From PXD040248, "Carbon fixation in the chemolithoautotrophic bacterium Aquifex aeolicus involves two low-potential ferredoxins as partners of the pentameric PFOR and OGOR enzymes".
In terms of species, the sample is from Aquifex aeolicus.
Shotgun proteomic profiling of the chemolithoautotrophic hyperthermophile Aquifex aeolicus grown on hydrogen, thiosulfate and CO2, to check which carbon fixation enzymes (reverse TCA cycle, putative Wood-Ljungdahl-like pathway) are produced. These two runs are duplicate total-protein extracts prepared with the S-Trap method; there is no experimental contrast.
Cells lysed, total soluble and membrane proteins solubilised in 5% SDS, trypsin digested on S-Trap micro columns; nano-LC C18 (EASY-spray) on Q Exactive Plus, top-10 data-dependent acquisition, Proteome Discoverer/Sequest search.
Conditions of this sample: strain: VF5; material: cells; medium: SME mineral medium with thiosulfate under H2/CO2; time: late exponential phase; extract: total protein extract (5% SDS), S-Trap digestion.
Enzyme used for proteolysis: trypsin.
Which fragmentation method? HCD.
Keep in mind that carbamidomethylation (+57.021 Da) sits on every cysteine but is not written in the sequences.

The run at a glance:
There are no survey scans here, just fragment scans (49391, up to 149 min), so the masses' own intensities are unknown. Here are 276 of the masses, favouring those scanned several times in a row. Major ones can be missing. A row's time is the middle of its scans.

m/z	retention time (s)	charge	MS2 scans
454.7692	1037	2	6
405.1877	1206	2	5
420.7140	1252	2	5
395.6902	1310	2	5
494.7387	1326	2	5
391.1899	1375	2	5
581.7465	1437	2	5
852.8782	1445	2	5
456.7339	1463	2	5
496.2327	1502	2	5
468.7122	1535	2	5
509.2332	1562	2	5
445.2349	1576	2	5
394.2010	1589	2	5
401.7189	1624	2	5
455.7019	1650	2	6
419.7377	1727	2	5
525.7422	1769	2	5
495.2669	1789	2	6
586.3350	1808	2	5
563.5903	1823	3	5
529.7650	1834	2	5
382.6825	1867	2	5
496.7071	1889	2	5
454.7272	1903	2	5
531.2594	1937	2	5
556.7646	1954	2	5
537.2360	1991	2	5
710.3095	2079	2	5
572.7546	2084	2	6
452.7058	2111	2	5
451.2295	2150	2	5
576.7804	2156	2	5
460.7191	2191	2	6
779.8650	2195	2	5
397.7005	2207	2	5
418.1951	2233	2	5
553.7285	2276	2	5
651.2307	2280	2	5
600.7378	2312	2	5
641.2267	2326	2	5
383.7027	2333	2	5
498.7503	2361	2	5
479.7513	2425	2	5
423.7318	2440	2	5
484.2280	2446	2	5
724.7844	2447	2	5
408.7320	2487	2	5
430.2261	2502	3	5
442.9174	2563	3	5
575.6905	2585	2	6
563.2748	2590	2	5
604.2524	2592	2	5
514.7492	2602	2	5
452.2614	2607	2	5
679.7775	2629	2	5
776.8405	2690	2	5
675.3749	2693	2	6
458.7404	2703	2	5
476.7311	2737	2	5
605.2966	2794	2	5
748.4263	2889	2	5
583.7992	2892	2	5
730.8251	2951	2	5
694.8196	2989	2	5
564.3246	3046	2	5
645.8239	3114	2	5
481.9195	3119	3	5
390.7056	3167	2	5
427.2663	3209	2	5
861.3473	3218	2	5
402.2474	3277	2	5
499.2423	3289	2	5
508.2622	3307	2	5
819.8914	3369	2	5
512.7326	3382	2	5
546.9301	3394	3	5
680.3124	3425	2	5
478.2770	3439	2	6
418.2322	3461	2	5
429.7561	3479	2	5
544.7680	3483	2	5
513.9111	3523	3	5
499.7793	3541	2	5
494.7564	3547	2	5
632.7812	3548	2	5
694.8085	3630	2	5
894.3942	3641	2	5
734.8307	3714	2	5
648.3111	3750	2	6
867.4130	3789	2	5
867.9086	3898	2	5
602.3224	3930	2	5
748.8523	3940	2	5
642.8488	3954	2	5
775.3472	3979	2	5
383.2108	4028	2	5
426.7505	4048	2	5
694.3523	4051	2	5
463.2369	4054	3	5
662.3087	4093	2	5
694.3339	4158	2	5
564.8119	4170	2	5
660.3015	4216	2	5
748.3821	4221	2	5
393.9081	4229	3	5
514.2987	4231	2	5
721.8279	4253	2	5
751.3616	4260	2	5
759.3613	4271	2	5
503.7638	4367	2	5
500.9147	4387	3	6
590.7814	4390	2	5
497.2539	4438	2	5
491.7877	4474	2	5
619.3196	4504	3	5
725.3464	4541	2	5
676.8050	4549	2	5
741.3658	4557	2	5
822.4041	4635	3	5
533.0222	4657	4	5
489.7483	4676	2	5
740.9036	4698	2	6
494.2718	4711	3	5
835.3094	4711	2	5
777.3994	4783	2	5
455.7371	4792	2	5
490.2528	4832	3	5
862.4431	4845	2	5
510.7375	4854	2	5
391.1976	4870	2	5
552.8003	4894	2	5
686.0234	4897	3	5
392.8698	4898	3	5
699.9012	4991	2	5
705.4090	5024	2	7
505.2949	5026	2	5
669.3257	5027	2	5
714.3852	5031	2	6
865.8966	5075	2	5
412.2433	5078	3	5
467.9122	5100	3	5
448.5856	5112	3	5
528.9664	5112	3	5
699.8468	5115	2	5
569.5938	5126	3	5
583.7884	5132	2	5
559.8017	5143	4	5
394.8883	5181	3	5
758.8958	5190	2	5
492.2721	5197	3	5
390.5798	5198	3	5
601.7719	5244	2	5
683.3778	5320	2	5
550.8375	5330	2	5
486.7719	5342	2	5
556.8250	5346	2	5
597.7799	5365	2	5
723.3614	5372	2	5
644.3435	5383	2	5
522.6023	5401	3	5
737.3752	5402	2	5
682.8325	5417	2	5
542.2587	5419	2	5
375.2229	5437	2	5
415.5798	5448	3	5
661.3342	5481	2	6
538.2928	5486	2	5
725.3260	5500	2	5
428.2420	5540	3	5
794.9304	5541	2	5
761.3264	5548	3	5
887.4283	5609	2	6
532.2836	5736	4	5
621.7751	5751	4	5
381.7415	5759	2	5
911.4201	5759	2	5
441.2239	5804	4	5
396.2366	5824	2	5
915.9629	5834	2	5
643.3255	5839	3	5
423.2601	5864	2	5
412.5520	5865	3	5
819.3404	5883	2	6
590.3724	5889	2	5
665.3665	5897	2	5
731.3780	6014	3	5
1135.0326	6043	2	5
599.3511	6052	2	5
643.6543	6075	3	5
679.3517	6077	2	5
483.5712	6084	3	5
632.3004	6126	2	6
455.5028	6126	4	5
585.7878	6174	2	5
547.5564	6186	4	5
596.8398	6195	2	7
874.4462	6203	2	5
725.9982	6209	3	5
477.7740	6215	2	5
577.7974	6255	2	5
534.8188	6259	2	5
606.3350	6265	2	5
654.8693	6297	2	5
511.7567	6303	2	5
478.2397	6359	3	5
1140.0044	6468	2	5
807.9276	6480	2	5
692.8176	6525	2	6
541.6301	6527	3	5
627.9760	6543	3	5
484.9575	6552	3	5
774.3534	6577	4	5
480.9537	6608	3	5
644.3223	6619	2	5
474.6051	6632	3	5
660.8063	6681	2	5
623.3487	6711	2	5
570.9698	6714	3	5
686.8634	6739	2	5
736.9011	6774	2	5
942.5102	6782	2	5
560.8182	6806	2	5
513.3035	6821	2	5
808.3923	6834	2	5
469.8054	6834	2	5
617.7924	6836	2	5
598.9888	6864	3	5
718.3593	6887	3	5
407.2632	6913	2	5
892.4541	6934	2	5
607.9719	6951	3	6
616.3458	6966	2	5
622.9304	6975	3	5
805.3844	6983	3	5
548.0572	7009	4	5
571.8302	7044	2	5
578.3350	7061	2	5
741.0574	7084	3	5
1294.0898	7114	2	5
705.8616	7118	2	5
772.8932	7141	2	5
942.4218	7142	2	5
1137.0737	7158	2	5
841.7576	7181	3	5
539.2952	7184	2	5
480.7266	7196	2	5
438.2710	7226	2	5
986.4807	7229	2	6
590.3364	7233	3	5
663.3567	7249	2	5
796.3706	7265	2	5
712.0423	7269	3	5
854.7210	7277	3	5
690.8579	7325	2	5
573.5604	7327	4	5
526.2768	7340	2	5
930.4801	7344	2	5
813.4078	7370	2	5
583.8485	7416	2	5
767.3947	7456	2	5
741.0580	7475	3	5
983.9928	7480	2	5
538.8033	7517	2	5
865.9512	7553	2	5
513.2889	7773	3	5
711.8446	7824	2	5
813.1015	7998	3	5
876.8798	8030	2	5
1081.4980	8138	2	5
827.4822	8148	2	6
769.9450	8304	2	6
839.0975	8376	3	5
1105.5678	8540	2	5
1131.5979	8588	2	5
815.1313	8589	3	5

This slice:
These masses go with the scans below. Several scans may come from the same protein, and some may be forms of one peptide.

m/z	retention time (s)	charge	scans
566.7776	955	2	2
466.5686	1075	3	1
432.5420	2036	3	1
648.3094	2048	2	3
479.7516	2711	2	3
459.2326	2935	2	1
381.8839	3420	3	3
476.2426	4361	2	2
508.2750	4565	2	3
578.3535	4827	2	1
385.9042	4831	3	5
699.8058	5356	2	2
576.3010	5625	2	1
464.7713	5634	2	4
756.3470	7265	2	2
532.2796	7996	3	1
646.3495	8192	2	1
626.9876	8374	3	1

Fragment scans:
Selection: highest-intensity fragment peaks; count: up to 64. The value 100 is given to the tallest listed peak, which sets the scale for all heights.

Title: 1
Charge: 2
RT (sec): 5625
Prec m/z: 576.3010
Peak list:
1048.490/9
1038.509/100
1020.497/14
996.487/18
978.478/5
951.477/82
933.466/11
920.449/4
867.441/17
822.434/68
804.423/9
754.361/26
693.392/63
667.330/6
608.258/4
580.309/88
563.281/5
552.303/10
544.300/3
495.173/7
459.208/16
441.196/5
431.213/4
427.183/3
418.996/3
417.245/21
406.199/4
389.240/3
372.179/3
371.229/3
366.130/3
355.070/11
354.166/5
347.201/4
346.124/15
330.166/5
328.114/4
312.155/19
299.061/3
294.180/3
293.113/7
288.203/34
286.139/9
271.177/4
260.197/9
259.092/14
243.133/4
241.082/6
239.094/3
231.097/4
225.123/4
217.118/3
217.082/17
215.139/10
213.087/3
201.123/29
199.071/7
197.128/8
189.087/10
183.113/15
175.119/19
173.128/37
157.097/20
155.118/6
Sequence: LSEEIYELR
Confidence: 99%
From: Uncharacterized protein aq_1476 (aq_1476, O67453)
Peaks accounted for: 173.128 is a2 | 175.119 is y1 | 183.113 is b2-H2O | 189.087 is SE-CO internal | 199.071 is SE-H2O internal | 201.123 is b2 | 215.139 is EI-CO internal | 217.082 is SE internal | 225.123 is EI-H2O internal | 231.097 is EE-CO internal | 241.082 is EE-H2O internal | 243.133 is EI internal | 259.092 is EE internal | 271.177 is y2-NH3 | 288.203 is y2 | 293.113 is YE internal | 312.155 is b3-H2O | 328.114 is SEE-H2O internal | 330.166 is b3 | 346.124 is SEE internal | 347.201 is y5^2+ | 354.166 is EEI-H2O internal | 372.179 is EEI internal | 406.199 is EIY internal | 417.245 is y3 | 431.213 is a4 | 441.196 is b4-H2O | 459.208 is b4 | 563.281 is y4-NH3 | 580.309 is y4 | 693.392 is y5 | 804.423 is y6-H2O | 822.434 is y6 | 933.466 is y7-H2O | 951.477 is y7 | 1020.497 is y8-H2O | 1038.509 is y8

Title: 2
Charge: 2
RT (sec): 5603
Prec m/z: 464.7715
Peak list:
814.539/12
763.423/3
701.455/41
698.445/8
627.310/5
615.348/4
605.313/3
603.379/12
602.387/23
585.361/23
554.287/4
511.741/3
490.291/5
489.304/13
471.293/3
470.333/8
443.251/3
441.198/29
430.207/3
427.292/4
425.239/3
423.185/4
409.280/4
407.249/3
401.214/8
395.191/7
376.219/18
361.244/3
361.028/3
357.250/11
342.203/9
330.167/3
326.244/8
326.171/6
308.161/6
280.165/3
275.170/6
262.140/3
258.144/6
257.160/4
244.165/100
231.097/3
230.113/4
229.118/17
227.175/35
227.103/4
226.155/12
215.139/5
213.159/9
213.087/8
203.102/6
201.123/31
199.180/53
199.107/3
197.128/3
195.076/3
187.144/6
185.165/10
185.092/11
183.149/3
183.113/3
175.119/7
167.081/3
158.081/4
Sequence: ETLDLIPK
Confidence: 99%
From: Uncharacterized protein aq_1476 (aq_1476, O67453)
Peaks accounted for: 203.102 is a2 | 213.087 is b2-H2O | 226.155 is y2-H2O | 231.097 is b2 | 244.165 is y2 | 326.171 is b3-H2O | 330.167 is TLD internal | 342.203 is LDL internal | 357.250 is y3 | 441.198 is b4-H2O | 443.251 is TLDL internal | 470.333 is y4 | 554.287 is b5-H2O | 585.361 is y5 | 698.445 is y6
Further peaks fit a co-eluting peptide: ILVLLTQK/2 at m/z 464.32, with 227.175 is b2 | 275.170 is y2 | 326.244 is b3 | 376.219 is y3 | 489.304 is y4 | 602.387 is y5 | 701.455 is y6 | 814.539 is y7

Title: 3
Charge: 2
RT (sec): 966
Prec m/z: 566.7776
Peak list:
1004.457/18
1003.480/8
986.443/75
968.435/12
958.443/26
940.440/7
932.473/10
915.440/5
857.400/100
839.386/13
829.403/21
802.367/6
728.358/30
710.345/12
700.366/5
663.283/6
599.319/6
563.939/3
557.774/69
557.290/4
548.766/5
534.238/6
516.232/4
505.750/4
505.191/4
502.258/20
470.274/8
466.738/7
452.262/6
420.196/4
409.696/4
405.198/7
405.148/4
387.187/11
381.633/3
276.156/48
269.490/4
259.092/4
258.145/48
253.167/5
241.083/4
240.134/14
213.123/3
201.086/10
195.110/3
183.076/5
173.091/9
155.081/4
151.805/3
Sequence: EALREEEEK
Confidence: 99%
From: Uncharacterized protein aq_1476 (aq_1476, O67453)
Peaks accounted for: 173.091 is a2 | 183.076 is b2-H2O | 201.086 is b2 | 241.083 is EE-H2O internal | 258.145 is y2-H2O | 259.092 is EE internal | 276.156 is y2 | 387.187 is y3-H2O | 405.198 is y3 | 420.196 is b7-H2O^2+ | 452.262 is b4-H2O | 466.738 is y7^2+ | 470.274 is b4 | 502.258 is y8^2+ | 516.232 is y4-H2O | 534.238 is y4 | 557.774 is prec-H2O^2+ | 599.319 is b5 | 663.283 is y5 | 700.366 is a6 | 710.345 is b6-H2O | 728.358 is b6 | 829.403 is a7 | 839.386 is b7-H2O | 857.400 is b7 | 915.440 is y7-NH3 | 932.473 is y7 | 958.443 is a8 | 968.435 is b8-H2O | 986.443 is b8

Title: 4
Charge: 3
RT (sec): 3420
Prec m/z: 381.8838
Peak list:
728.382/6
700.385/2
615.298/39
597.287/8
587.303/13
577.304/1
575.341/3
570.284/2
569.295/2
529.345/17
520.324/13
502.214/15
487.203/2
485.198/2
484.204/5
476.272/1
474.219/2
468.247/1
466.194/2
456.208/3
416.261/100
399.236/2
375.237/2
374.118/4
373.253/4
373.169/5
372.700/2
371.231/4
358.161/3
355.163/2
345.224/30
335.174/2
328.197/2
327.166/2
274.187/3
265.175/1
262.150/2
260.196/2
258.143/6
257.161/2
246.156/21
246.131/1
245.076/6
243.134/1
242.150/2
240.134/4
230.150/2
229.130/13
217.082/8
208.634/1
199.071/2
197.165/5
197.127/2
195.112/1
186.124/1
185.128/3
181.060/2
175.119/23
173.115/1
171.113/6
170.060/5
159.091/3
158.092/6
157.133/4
Sequence: KEDELIAVAR
Confidence: 99%
From: Uncharacterized protein aq_1476 (aq_1476, O67453)
Peaks accounted for: 157.133 is IA-CO internal | 158.092 is y1-NH3 | 171.113 is AV internal | 173.115 is y3^2+ | 175.119 is y1 | 185.128 is IA internal | 208.634 is y4^2+ | 217.082 is ED-CO internal | 229.130 is y2-NH3 | 230.150 is a2 | 240.134 is b2-H2O | 242.150 is AVA internal | 243.134 is EL internal | 245.076 is ED internal | 246.156 is y2 | 258.143 is b2 | 265.175 is y5^2+ | 328.197 is y3-NH3 | 345.224 is y3 | 355.163 is b3-H2O | 358.161 is DEL internal | 373.169 is b3 | 374.118 is EDE internal | 399.236 is y4-NH3 | 416.261 is y4 | 474.219 is a4 | 484.204 is b4-H2O | 487.203 is EDEL internal | 502.214 is b4 | 529.345 is y5 | 587.303 is a5 | 597.287 is b5-H2O | 615.298 is b5 | 700.385 is a6 | 728.382 is b6

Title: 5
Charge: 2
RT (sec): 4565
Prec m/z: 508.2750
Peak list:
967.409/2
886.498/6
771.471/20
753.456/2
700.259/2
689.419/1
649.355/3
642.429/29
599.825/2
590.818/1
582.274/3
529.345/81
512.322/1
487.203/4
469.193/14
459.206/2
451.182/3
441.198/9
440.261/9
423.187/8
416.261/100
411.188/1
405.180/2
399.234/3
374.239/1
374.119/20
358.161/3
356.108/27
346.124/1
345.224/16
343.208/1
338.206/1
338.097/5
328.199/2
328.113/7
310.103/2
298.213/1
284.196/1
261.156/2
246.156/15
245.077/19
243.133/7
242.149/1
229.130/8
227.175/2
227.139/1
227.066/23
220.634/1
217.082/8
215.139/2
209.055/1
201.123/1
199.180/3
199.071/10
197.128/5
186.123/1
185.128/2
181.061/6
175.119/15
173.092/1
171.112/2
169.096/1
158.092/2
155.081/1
Compared with scan 4, the neutral mass is about 128.09 Da lighter. The peaks in common include scan 4's y1, y2, y3, y4 and y5. Moved by the same mass: scan 4's b3 to 245.077 (b2 here), b4 to 374.119 (b3 here), b5 to 487.203 (b4 here).
Sequence: EDELIAVAR
Confidence: 99%
From: Uncharacterized protein aq_1476 (aq_1476, O67453)
Peaks accounted for: 158.092 is y1-NH3 | 171.112 is AV internal | 175.119 is y1 | 185.128 is IA internal | 199.180 is LI-CO internal | 215.139 is EL-CO internal | 217.082 is a2 | 227.066 is b2-H2O | 227.175 is LI internal | 229.130 is y2-NH3 | 242.149 is AVA internal | 243.133 is EL internal | 245.077 is b2 | 246.156 is y2 | 284.196 is IAV internal | 298.213 is LIA internal | 328.199 is y3-NH3 | 345.224 is y3 | 346.124 is a3 | 356.108 is b3-H2O | 358.161 is DEL internal | 374.119 is b3 | 399.234 is y4-NH3 | 416.261 is y4 | 459.206 is a4 | 469.193 is b4-H2O | 487.203 is b4 | 512.322 is y5-NH3 | 529.345 is y5 | 582.274 is b5-H2O | 642.429 is y6 | 753.456 is y7-H2O | 771.471 is y7 | 886.498 is y8

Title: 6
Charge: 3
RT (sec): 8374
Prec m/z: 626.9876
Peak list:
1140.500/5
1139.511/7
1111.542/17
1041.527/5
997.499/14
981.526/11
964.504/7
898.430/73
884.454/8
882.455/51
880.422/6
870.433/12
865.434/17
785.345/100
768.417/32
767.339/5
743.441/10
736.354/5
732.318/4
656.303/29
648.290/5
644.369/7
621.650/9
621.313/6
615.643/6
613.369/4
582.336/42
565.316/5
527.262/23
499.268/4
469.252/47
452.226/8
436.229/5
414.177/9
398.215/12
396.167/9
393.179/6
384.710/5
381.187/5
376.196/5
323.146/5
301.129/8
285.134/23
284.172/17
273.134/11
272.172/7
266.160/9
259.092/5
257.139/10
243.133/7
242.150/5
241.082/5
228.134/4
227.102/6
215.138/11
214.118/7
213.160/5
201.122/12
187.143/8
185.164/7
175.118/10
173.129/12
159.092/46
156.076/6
Sequence: HFEIEELVNWIANHK
Confidence: 99%
From: Ferric uptake regulation protein (furR2, O67412)
Peaks accounted for: 159.092 is immonium W | 185.164 is LV-CO internal | 213.160 is LV internal | 214.118 is VN internal | 215.138 is EI-CO internal | 241.082 is EE-H2O internal | 243.133 is EI internal | 257.139 is a2 | 259.092 is EE internal | 266.160 is y2-H2O | 273.134 is NW-CO internal | 284.172 is y2 | 285.134 is b2 | 301.129 is NW internal | 323.146 is ANH internal | 376.196 is y6-NH3^2+ | 381.187 is y3-NH3 | 384.710 is y6^2+ | 393.179 is b6^2+ | 396.167 is b3-H2O | 398.215 is y3 | 414.177 is b3 | 436.229 is IANH internal | 452.226 is y4-NH3 | 469.252 is y4 | 499.268 is a4 | 527.262 is b4 | 582.336 is y5 | 621.313 is prec-NH3^3+ | 621.650 is prec-NH3^3+ M+1 | 656.303 is b5 | 767.339 is b6-H2O | 768.417 is y6 | 785.345 is b6 | 865.434 is y7-NH3 | 870.433 is a7 | 880.422 is b7-H2O | 882.455 is y7 | 898.430 is b7 | 964.504 is y8-NH3 | 981.526 is y8 | 997.499 is b8 | 1111.542 is b9

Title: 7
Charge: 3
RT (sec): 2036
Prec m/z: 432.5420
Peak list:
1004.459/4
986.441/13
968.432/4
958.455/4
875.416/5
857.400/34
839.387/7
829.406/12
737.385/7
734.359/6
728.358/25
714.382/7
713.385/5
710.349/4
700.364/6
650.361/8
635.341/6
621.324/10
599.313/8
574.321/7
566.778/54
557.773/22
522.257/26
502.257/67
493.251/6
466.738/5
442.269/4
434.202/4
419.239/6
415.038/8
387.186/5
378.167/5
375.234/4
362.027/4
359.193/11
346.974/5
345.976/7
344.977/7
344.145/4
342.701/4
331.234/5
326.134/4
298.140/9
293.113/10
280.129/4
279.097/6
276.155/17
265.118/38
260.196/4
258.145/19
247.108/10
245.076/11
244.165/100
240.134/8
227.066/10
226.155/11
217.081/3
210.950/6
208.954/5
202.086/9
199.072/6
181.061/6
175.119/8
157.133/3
Relative to scan 3, the neutral mass is about 163.06 Da heavier. Recurring here: that scan's y2, y7^2+ and y8^2+.
Sequence: YEALREEEEK
Confidence: 90%
From: Uncharacterized protein aq_1476 (aq_1476, O67453)
Peaks accounted for: 258.145 is y2-H2O | 265.118 is a2 | 276.155 is y2 | 293.113 is b2 | 387.186 is y3-H2O | 466.738 is y7^2+ | 493.251 is y8-H2O^2+ | 502.257 is y8^2+ | 557.773 is y9-H2O^2+ | 566.778 is y9^2+
Further peaks fit a co-eluting peptide: EDVYDPK/2 at m/z 433.20, with 244.165 is y2 | 245.076 is b2 | 344.145 is b3 | 359.193 is y3 | 522.257 is y4 | 621.324 is y5

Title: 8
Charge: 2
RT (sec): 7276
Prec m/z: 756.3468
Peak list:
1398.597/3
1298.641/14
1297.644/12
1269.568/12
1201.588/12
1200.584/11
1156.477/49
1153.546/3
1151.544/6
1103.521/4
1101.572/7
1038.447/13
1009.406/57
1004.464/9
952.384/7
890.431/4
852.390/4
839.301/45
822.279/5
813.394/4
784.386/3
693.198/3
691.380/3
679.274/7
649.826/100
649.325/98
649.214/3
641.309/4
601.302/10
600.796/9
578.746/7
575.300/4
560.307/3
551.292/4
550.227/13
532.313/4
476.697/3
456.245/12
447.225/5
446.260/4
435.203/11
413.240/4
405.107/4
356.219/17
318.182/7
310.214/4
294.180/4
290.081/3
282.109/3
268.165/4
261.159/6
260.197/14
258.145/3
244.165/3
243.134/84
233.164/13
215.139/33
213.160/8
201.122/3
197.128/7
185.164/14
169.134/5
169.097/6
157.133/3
Sequence: LEIFGICEDCQK
Confidence: 99%
From: Ferric uptake regulation protein (furR2, O67412)
Peaks accounted for: 215.139 is a2 | 233.164 is IF-CO internal | 243.134 is b2 | 258.145 is y2-NH3 | 261.159 is IF internal | 290.081 is CE internal | 318.182 is IFG internal | 356.219 is b3 | 405.107 is CED internal | 435.203 is y3 | 447.225 is EIFG internal | 476.697 is y7^2+ | 532.313 is a5 | 550.227 is y4 | 560.307 is b5 | 578.746 is y9^2+ | 679.274 is y5 | 822.279 is y6-NH3 | 839.301 is y6 | 952.384 is y7 | 1009.406 is y8 | 1156.477 is y9 | 1269.568 is y10 | 1398.597 is y11
Further peaks fit a co-eluting peptide: VLPPVNWEEGELK/2 at m/z 755.40, with 213.160 is b2 | 260.197 is y2 | 310.214 is b3 | 446.260 is y4 | 575.300 is y5 | 890.431 is y7 | 1004.464 is y8 | 1200.584 is y10 | 1297.644 is y11

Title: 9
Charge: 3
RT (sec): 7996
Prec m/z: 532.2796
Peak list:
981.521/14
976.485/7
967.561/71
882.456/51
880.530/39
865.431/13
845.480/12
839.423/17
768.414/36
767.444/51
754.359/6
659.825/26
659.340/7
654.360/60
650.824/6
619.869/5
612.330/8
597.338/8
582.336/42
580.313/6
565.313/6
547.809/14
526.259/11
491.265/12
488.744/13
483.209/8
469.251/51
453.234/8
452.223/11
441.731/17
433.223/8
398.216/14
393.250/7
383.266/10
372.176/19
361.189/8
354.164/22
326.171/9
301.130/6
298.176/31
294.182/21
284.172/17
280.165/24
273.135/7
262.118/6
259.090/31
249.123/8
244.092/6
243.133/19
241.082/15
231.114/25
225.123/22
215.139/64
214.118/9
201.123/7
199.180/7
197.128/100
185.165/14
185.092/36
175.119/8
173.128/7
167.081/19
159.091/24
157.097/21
Relative to scan 6, this peptide measures about 284.12 Da lighter. Recurring here: that scan's y2, y3, y4, y5, y6, y7 and y8. Shifted by that mass: scan 6's b4 to 243.133 (b2 here), b5 to 372.176 (b3 here).
Sequence: EIEELVNWIANHK
Confidence: 99%
From: Ferric uptake regulation protein (furR2, O67412)
Peaks accounted for: 159.091 is immonium W | 215.139 is a2 | 225.123 is b2-H2O | 243.133 is b2 | 284.172 is y2 | 354.164 is b3-H2O | 372.176 is b3 | 398.216 is y3 | 433.223 is y7-NH3^2+ | 441.731 is y7^2+ | 452.223 is y4-NH3 | 469.251 is y4 | 483.209 is b4-H2O | 491.265 is y8^2+ | 547.809 is y9^2+ | 565.313 is y5-NH3 | 582.336 is y5 | 612.330 is y10^2+ | 768.414 is y6 | 865.431 is y7-NH3 | 882.456 is y7 | 981.521 is y8

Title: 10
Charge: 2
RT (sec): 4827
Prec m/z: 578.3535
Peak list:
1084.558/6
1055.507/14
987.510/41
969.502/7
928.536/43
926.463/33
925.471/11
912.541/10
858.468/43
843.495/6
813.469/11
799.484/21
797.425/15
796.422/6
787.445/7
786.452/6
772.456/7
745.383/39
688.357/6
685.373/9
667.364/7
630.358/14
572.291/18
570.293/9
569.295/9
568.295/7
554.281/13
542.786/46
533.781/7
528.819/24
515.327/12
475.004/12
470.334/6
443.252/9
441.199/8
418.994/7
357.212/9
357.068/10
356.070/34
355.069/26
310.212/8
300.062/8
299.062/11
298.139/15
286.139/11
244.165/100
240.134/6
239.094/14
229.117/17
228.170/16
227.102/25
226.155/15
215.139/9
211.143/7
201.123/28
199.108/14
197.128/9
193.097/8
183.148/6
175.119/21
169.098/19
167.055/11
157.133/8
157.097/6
Sequence: VKETLDLIPK
Confidence: 99%
From: Uncharacterized protein aq_1476 (aq_1476, O67453)
Peaks accounted for: 211.143 is b2-NH3 | 226.155 is y2-H2O | 228.170 is b2 | 244.165 is y2 | 357.212 is b3 | 443.252 is TLDL internal | 470.334 is y4 | 528.819 is y9^2+ | 799.484 is y7 | 912.541 is b8 | 928.536 is y8

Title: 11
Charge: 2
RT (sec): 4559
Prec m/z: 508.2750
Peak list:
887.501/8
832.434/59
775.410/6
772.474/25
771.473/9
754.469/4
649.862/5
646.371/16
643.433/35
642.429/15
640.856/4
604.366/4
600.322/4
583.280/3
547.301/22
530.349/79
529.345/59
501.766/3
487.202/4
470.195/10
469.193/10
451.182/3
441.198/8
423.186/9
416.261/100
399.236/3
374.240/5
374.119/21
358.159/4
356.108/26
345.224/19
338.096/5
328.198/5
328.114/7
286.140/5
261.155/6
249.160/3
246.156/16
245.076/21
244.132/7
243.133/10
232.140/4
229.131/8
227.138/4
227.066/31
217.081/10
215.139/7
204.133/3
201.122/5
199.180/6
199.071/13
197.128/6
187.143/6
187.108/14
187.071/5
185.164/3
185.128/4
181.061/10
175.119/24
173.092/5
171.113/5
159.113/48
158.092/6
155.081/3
The same precursor as scan 5 and at about the same time. The peaks in common include that scan's b4, y1, y2, y3, y4, y5, y6 and y7.
Sequence: EDELIAVAR
Confidence: 99%
From: Uncharacterized protein aq_1476 (aq_1476, O67453)
Peaks accounted for: 158.092 is y1-NH3 | 171.113 is AV internal | 175.119 is y1 | 185.128 is IA internal | 215.139 is EL-CO internal | 217.081 is a2 | 227.066 is b2-H2O | 229.131 is y2-NH3 | 243.133 is EL internal | 245.076 is b2 | 246.156 is y2 | 328.198 is y3-NH3 | 345.224 is y3 | 356.108 is b3-H2O | 358.159 is DEL internal | 374.119 is b3 | 399.236 is y4-NH3 | 416.261 is y4 | 469.193 is b4-H2O | 487.202 is b4 | 529.345 is y5 | 642.429 is y6 | 771.473 is y7

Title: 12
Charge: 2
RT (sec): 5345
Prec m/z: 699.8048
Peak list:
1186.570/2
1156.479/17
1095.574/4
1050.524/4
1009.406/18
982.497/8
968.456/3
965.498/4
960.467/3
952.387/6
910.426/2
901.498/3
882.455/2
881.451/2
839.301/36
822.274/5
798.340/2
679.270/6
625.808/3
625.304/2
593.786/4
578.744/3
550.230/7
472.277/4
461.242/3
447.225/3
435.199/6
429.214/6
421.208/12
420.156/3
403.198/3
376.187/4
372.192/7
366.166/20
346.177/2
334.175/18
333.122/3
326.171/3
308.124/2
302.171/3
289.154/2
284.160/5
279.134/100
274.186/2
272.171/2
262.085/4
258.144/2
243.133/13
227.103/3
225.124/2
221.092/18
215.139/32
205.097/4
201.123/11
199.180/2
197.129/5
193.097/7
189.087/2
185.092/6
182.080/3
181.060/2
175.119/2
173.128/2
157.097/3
Compared with scan 8, this peptide measures about 113.08 Da lighter. The peaks in common include scan 8's y3, y4, y5, y6, y7, y8, y9 and y9^2+. Shifted by that mass, divided by the ion's charge: that scan's b3 to 243.133 (b2 here), b5 to 447.225 (b4 here), y7^2+ to 420.156 (y6^2+ here).
Sequence: EIFGICEDCQK
Confidence: 99%
From: Ferric uptake regulation protein (furR2, O67412)
Peaks accounted for: 215.139 is a2 | 225.124 is b2-H2O | 243.133 is b2 | 258.144 is y2-NH3 | 372.192 is b3-H2O | 420.156 is y6^2+ | 429.214 is b4-H2O | 435.199 is y3 | 447.225 is b4 | 550.230 is y4 | 578.744 is y9^2+ | 679.270 is y5 | 822.274 is y6-NH3 | 839.301 is y6 | 952.387 is y7 | 1009.406 is y8 | 1156.479 is y9

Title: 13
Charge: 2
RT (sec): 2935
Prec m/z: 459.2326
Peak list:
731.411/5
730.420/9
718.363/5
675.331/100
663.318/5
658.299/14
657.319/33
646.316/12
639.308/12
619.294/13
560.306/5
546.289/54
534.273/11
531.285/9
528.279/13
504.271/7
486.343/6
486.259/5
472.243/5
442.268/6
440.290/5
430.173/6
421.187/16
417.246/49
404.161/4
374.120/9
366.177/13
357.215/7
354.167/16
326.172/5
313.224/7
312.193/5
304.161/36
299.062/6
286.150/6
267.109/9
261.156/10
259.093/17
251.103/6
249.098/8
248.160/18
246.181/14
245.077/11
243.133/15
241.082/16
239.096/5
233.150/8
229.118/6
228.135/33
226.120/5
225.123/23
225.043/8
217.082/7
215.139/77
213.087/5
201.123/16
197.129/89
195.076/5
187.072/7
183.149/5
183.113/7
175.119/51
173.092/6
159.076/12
Sequence: EIEELER
Confidence: 99%
From: Uncharacterized protein aq_1476 (aq_1476, O67453)
Peaks accounted for: 175.119 is y1 | 215.139 is a2 | 225.123 is b2-H2O | 241.082 is EE-H2O internal | 243.133 is b2 | 259.093 is EE internal | 286.150 is y2-H2O | 304.161 is y2 | 354.167 is b3-H2O | 417.246 is y3 | 528.279 is y4-H2O | 546.289 is y4 | 657.319 is y5-H2O | 658.299 is y5-NH3 | 675.331 is y5

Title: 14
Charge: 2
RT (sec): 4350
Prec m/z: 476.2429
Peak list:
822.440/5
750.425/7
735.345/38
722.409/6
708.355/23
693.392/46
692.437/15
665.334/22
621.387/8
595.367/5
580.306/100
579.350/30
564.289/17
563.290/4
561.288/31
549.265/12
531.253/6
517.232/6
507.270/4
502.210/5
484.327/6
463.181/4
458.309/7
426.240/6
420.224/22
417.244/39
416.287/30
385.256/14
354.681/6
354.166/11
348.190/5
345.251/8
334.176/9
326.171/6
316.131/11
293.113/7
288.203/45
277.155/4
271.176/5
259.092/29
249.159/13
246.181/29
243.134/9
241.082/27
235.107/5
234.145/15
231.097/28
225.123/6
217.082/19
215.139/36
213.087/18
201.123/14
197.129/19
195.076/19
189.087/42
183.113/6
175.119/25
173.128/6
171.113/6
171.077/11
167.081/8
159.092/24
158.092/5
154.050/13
Compared with scan 1, this peptide measures about 200.12 Da lighter. Recurring here: that scan's y1, y2, y3, y4, y5 and y6. Moved by the same mass: that scan's b4 to 259.092 (b2 here).
Sequence: EEIYELR
Confidence: 99%
From: Uncharacterized protein aq_1476 (aq_1476, O67453)
Peaks accounted for: 158.092 is y1-NH3 | 175.119 is y1 | 231.097 is a2 | 241.082 is b2-H2O | 259.092 is b2 | 271.176 is y2-NH3 | 288.203 is y2 | 354.166 is b3-H2O | 417.244 is y3 | 517.232 is b4-H2O | 580.306 is y4 | 693.392 is y5 | 822.440 is y6

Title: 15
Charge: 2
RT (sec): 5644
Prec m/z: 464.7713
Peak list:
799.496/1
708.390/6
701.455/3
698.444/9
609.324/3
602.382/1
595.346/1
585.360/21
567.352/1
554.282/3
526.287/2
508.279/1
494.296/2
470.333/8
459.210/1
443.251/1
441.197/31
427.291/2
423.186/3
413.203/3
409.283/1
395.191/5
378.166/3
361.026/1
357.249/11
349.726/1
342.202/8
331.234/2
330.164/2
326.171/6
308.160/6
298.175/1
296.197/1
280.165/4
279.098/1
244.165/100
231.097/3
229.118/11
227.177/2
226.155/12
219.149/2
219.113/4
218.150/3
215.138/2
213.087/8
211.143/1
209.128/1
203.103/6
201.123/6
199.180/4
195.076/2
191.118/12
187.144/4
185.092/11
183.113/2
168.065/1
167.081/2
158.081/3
Same precursor as scan 2. Shared peaks include that scan's b2, y2, y3, y4, y5 and y6.
Sequence: ETLDLIPK
Confidence: 99%
From: Uncharacterized protein aq_1476 (aq_1476, O67453)
Peaks accounted for: 187.144 is TL-CO internal | 199.180 is LI-CO internal | 201.123 is LD-CO internal | 203.103 is a2 | 211.143 is IP internal | 213.087 is b2-H2O | 215.138 is TL internal | 226.155 is y2-H2O | 227.177 is LI internal | 229.118 is LD internal | 231.097 is b2 | 244.165 is y2 | 326.171 is b3-H2O | 330.164 is TLD internal | 342.202 is LDL internal | 349.726 is y6^2+ | 357.249 is y3 | 441.197 is b4-H2O | 443.251 is TLDL internal | 459.210 is b4 | 470.333 is y4 | 554.282 is b5-H2O | 567.352 is y5-H2O | 585.360 is y5 | 698.444 is y6 | 799.496 is y7

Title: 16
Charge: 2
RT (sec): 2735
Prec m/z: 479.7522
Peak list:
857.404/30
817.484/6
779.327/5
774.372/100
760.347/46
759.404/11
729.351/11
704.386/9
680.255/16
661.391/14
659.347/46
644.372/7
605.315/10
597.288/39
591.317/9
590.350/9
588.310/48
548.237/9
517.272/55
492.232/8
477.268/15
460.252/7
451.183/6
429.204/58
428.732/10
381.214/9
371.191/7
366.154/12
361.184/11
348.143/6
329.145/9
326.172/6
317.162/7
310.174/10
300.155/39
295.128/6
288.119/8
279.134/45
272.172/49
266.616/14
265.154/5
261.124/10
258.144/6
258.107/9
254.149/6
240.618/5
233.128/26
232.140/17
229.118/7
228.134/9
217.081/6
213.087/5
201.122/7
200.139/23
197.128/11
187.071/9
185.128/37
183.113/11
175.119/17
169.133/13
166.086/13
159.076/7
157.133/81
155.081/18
Sequence: unidentified
Several fragments fit a peptide of similar m/z: HNNPCGVALGSSVK/3 at m/z 480.57, with 366.154 is b3 | 477.268 is y5 | 590.350 is y6 | 661.391 is y7 | 680.255 is b6 | 779.327 is b7

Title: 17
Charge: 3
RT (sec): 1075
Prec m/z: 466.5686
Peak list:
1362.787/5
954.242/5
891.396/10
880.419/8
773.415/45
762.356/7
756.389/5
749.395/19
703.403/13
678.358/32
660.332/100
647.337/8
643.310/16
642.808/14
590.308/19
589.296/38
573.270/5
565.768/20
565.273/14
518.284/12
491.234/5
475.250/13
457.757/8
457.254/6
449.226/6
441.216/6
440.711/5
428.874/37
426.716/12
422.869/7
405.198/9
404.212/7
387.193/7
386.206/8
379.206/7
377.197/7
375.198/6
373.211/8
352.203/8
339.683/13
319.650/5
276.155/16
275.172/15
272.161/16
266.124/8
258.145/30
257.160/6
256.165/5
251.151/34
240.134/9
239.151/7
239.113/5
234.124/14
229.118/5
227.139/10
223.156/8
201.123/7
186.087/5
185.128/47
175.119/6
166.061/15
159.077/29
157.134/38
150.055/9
Sequence: LHQKEDEIEEK
Confidence: 99%
From: Uncharacterized protein aq_1476 (aq_1476, O67453)
Peaks accounted for: 223.156 is a2 | 251.151 is b2 | 258.145 is y2-H2O | 276.155 is y2 | 379.206 is b3 | 386.206 is QKE internal | 387.193 is y3-H2O | 405.198 is y3 | 428.874 is y10^3+ | 440.711 is b7^2+ | 518.284 is y4 | 565.273 is y9-H2O^2+ | 565.768 is y9-NH3^2+ | 642.808 is y10^2+ | 643.310 is y10^2+ M+1 | 762.356 is y6 | 880.419 is b7 | 891.396 is y7

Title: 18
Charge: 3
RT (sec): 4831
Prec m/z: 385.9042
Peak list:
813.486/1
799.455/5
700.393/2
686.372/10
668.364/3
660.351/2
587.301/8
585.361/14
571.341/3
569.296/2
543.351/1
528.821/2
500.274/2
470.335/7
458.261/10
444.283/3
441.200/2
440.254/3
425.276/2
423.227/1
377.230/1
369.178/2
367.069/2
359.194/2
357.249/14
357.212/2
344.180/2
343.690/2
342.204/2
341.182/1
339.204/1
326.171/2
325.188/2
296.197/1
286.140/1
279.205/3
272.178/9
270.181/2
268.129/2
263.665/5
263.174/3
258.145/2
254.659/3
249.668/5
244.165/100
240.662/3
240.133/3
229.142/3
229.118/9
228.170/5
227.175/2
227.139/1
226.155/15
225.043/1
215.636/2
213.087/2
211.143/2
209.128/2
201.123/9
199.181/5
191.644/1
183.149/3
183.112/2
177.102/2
Same neutral mass as scan 10, in a different charge state and at about the same time. Recurring here: that scan's b2, b3, y2, y4 and y9^2+.
Sequence: VKETLDLIPK
Confidence: 99%
From: Uncharacterized protein aq_1476 (aq_1476, O67453)
Peaks accounted for: 199.181 is LI-CO internal | 201.123 is LD-CO internal | 211.143 is b2-NH3 | 226.155 is y2-H2O | 227.139 is y2-NH3 | 227.175 is LI internal | 228.170 is b2 | 229.118 is LD internal | 240.133 is KE-H2O internal | 244.165 is y2 | 258.145 is KE internal | 326.171 is ETL-H2O internal | 339.204 is b3-H2O | 341.182 is KET-H2O internal | 342.204 is LDL internal | 343.690 is b6^2+ | 344.180 is ETL internal | 357.212 is b3 | 357.249 is y3 | 359.194 is KET internal | 440.254 is b4-H2O | 458.261 is b4 | 470.335 is y4 | 528.821 is y9^2+ | 543.351 is a5 | 571.341 is b5 | 585.361 is y5 | 668.364 is b6-H2O | 686.372 is b6 | 799.455 is b7

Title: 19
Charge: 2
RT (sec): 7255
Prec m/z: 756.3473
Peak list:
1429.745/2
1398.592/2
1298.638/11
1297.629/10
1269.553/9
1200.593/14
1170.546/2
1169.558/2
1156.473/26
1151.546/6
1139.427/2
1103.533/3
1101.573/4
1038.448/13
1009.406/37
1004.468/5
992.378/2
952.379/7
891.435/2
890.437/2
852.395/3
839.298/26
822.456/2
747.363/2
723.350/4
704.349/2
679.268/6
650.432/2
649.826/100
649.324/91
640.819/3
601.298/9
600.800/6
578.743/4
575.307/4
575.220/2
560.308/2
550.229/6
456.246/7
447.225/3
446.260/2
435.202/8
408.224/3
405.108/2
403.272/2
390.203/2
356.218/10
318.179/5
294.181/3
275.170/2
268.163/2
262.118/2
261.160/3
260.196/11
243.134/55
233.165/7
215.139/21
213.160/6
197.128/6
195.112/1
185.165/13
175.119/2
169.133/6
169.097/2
Same precursor as scan 8 and at about the same time. Recurring here: scan 8's y5, y6, y7, y8, y9, y9^2+, y10 and y11.
Sequence: LEIFGICEDCQK
Confidence: 99%
From: Ferric uptake regulation protein (furR2, O67412)
Peaks accounted for: 215.139 is a2 | 243.134 is b2 | 275.170 is y2 | 318.179 is IFG internal | 356.218 is b3 | 390.203 is EIF internal | 405.108 is CED internal | 435.202 is y3 | 447.225 is EIFG internal | 550.229 is y4 | 560.308 is b5 | 578.743 is y9^2+ | 679.268 is y5 | 839.298 is y6 | 952.379 is y7 | 992.378 is y8-NH3 | 1009.406 is y8 | 1156.473 is y9 | 1269.553 is y10 | 1398.592 is y11
Further peaks fit a co-eluting peptide: VLPPVNWEEGELK/2 at m/z 755.40, with 213.160 is b2 | 260.196 is y2 | 446.260 is y4 | 704.349 is y6 | 1004.468 is y8 | 1103.533 is y9 | 1200.593 is y10

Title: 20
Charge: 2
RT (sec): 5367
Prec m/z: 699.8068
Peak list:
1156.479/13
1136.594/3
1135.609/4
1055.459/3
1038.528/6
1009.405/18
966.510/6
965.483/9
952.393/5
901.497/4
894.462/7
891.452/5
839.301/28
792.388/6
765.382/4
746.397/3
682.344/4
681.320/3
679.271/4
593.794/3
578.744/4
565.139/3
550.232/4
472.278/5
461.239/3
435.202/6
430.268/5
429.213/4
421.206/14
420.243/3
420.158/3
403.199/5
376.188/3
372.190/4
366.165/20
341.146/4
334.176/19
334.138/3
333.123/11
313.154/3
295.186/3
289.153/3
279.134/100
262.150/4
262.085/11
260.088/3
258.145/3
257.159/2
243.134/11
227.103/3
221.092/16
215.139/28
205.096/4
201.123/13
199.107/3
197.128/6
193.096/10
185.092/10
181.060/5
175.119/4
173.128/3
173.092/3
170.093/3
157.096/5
The same precursor as scan 12 and at about the same time. Shared peaks include scan 12's y4, y5, y6, y6^2+, y7, y8, y9 and y9^2+.
Sequence: EIFGICEDCQK
Confidence: 99%
From: Ferric uptake regulation protein (furR2, O67412)
Peaks accounted for: 215.139 is a2 | 243.134 is b2 | 257.159 is y2-H2O | 258.145 is y2-NH3 | 372.190 is b3-H2O | 420.158 is y6^2+ | 429.213 is b4-H2O | 435.202 is y3 | 550.232 is y4 | 565.139 is CEDC internal | 578.744 is y9^2+ | 679.271 is y5 | 839.301 is y6 | 952.393 is y7 | 1009.405 is y8 | 1156.479 is y9

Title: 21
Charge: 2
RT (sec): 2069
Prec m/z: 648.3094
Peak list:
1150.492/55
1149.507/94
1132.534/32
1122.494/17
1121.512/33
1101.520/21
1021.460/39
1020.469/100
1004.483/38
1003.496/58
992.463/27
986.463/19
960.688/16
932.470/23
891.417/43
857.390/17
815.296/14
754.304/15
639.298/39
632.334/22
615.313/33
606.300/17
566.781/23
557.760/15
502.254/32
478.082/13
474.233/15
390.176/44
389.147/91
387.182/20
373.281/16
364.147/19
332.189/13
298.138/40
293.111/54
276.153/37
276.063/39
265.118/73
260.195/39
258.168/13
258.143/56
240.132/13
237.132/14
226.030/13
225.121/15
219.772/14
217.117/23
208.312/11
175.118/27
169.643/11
Same neutral mass as scan 7, at another charge. The peaks in common include that scan's b2, y2, y8^2+ and y9^2+.
Sequence: YEALREEEEK
Confidence: 99%
From: Uncharacterized protein aq_1476 (aq_1476, O67453)
Peaks accounted for: 258.143 is y2-H2O | 265.118 is a2 | 276.153 is y2 | 293.111 is b2 | 364.147 is b3 | 387.182 is y3-H2O | 502.254 is y8^2+ | 566.781 is y9^2+ | 615.313 is b5-H2O | 639.298 is prec-H2O^2+ | 891.417 is b7 | 932.470 is y7 | 986.463 is y8-NH3 | 992.463 is a8 | 1003.496 is y8 | 1020.469 is b8 | 1121.512 is a9 | 1132.534 is y9 | 1149.507 is b9

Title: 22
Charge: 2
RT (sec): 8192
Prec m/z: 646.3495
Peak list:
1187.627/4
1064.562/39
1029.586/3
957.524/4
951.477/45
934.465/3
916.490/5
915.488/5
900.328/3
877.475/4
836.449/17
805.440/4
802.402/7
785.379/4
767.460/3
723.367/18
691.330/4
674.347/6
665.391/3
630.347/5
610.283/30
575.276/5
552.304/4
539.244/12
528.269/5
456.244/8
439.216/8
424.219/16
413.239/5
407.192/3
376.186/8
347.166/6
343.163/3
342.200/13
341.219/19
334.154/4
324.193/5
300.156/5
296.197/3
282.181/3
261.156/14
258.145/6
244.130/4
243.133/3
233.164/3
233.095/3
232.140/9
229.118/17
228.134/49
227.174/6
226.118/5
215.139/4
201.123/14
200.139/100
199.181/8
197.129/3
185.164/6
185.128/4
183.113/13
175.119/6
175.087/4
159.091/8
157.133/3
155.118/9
Sequence: NLIDLIADYNK
Confidence: 99%
From: Ferric uptake regulation protein (furR2, O67412)
Peaks accounted for: 157.133 is IA-CO internal | 185.128 is IA internal | 199.181 is LI-CO internal | 200.139 is a2 | 201.123 is ID-CO internal | 227.174 is LI internal | 228.134 is b2 | 229.118 is ID internal | 244.130 is y2-NH3 | 261.156 is y2 | 300.156 is IAD internal | 324.193 is b3-NH3 | 341.219 is b3 | 342.200 is LID internal | 407.192 is y3-NH3 | 413.239 is DLIA internal | 424.219 is y3 | 439.216 is b4-NH3 | 456.244 is b4 | 539.244 is y4 | 552.304 is b5-NH3 | 610.283 is y5 | 665.391 is b6-NH3 | 723.367 is y6 | 836.449 is y7 | 951.477 is y8 | 1064.562 is y9

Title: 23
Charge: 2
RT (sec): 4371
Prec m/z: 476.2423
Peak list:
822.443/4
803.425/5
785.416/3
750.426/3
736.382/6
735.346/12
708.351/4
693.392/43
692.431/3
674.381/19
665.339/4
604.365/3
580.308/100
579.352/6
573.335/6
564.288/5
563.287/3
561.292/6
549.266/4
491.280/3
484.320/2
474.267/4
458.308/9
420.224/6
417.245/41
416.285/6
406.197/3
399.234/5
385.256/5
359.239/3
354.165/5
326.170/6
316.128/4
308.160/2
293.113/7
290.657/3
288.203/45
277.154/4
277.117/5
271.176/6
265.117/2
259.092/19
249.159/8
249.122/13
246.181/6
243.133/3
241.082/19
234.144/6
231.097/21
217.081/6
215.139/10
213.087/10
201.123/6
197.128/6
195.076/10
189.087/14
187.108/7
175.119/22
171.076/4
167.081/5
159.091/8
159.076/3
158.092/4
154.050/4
Same precursor as scan 14 and at about the same time. Recurring here: that scan's b2, y1, y2, y3, y4 and y5.
Sequence: EEIYELR
Confidence: 99%
From: Uncharacterized protein aq_1476 (aq_1476, O67453)
Peaks accounted for: 158.092 is y1-NH3 | 175.119 is y1 | 215.139 is EI-CO internal | 231.097 is a2 | 241.082 is b2-H2O | 243.133 is EI internal | 249.159 is IY-CO internal | 259.092 is b2 | 265.117 is YE-CO internal | 271.176 is y2-NH3 | 277.154 is IY internal | 288.203 is y2 | 290.657 is y4^2+ | 293.113 is YE internal | 354.165 is b3-H2O | 399.234 is y3-H2O | 406.197 is EIY internal | 417.245 is y3 | 563.287 is y4-NH3 | 580.308 is y4 | 693.392 is y5

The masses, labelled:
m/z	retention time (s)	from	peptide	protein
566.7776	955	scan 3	EALREEEEK	aq_1476
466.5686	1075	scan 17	LHQKEDEIEEK	aq_1476
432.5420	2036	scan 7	YEALREEEEK	aq_1476
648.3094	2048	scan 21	YEALREEEEK	aq_1476
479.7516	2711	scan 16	unknown	-
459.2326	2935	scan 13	EIEELER	aq_1476
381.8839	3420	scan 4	KEDELIAVAR	aq_1476
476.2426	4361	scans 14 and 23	EEIYELR	aq_1476
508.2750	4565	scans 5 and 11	EDELIAVAR	aq_1476
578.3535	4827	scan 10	VKETLDLIPK	aq_1476
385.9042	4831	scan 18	VKETLDLIPK	aq_1476
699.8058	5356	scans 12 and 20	EIFGICEDCQK	furR2
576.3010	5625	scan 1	LSEEIYELR	aq_1476
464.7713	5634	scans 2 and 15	ETLDLIPK	aq_1476
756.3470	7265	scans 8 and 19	LEIFGICEDCQK	furR2
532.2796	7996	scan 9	EIEELVNWIANHK	furR2
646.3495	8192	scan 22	NLIDLIADYNK	furR2
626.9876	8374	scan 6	HFEIEELVNWIANHK	furR2

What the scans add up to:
- Scans 1, 2, 3, 4, 5, 7, 10, 11, 13, 14, 15, 17, 18, 21 and 23: 10 peptides of Uncharacterized protein aq_1476 (aq_1476, O67453). These scans cover residues 28-44, 56-65, 114-122 and 125-145 of its 180 residues.
- Scans 6, 8, 9, 12, 19, 20 and 22: 5 peptides of Ferric uptake regulation protein (furR2, O67412). These scans cover residues 32-57 and 139-150 of its 152 residues.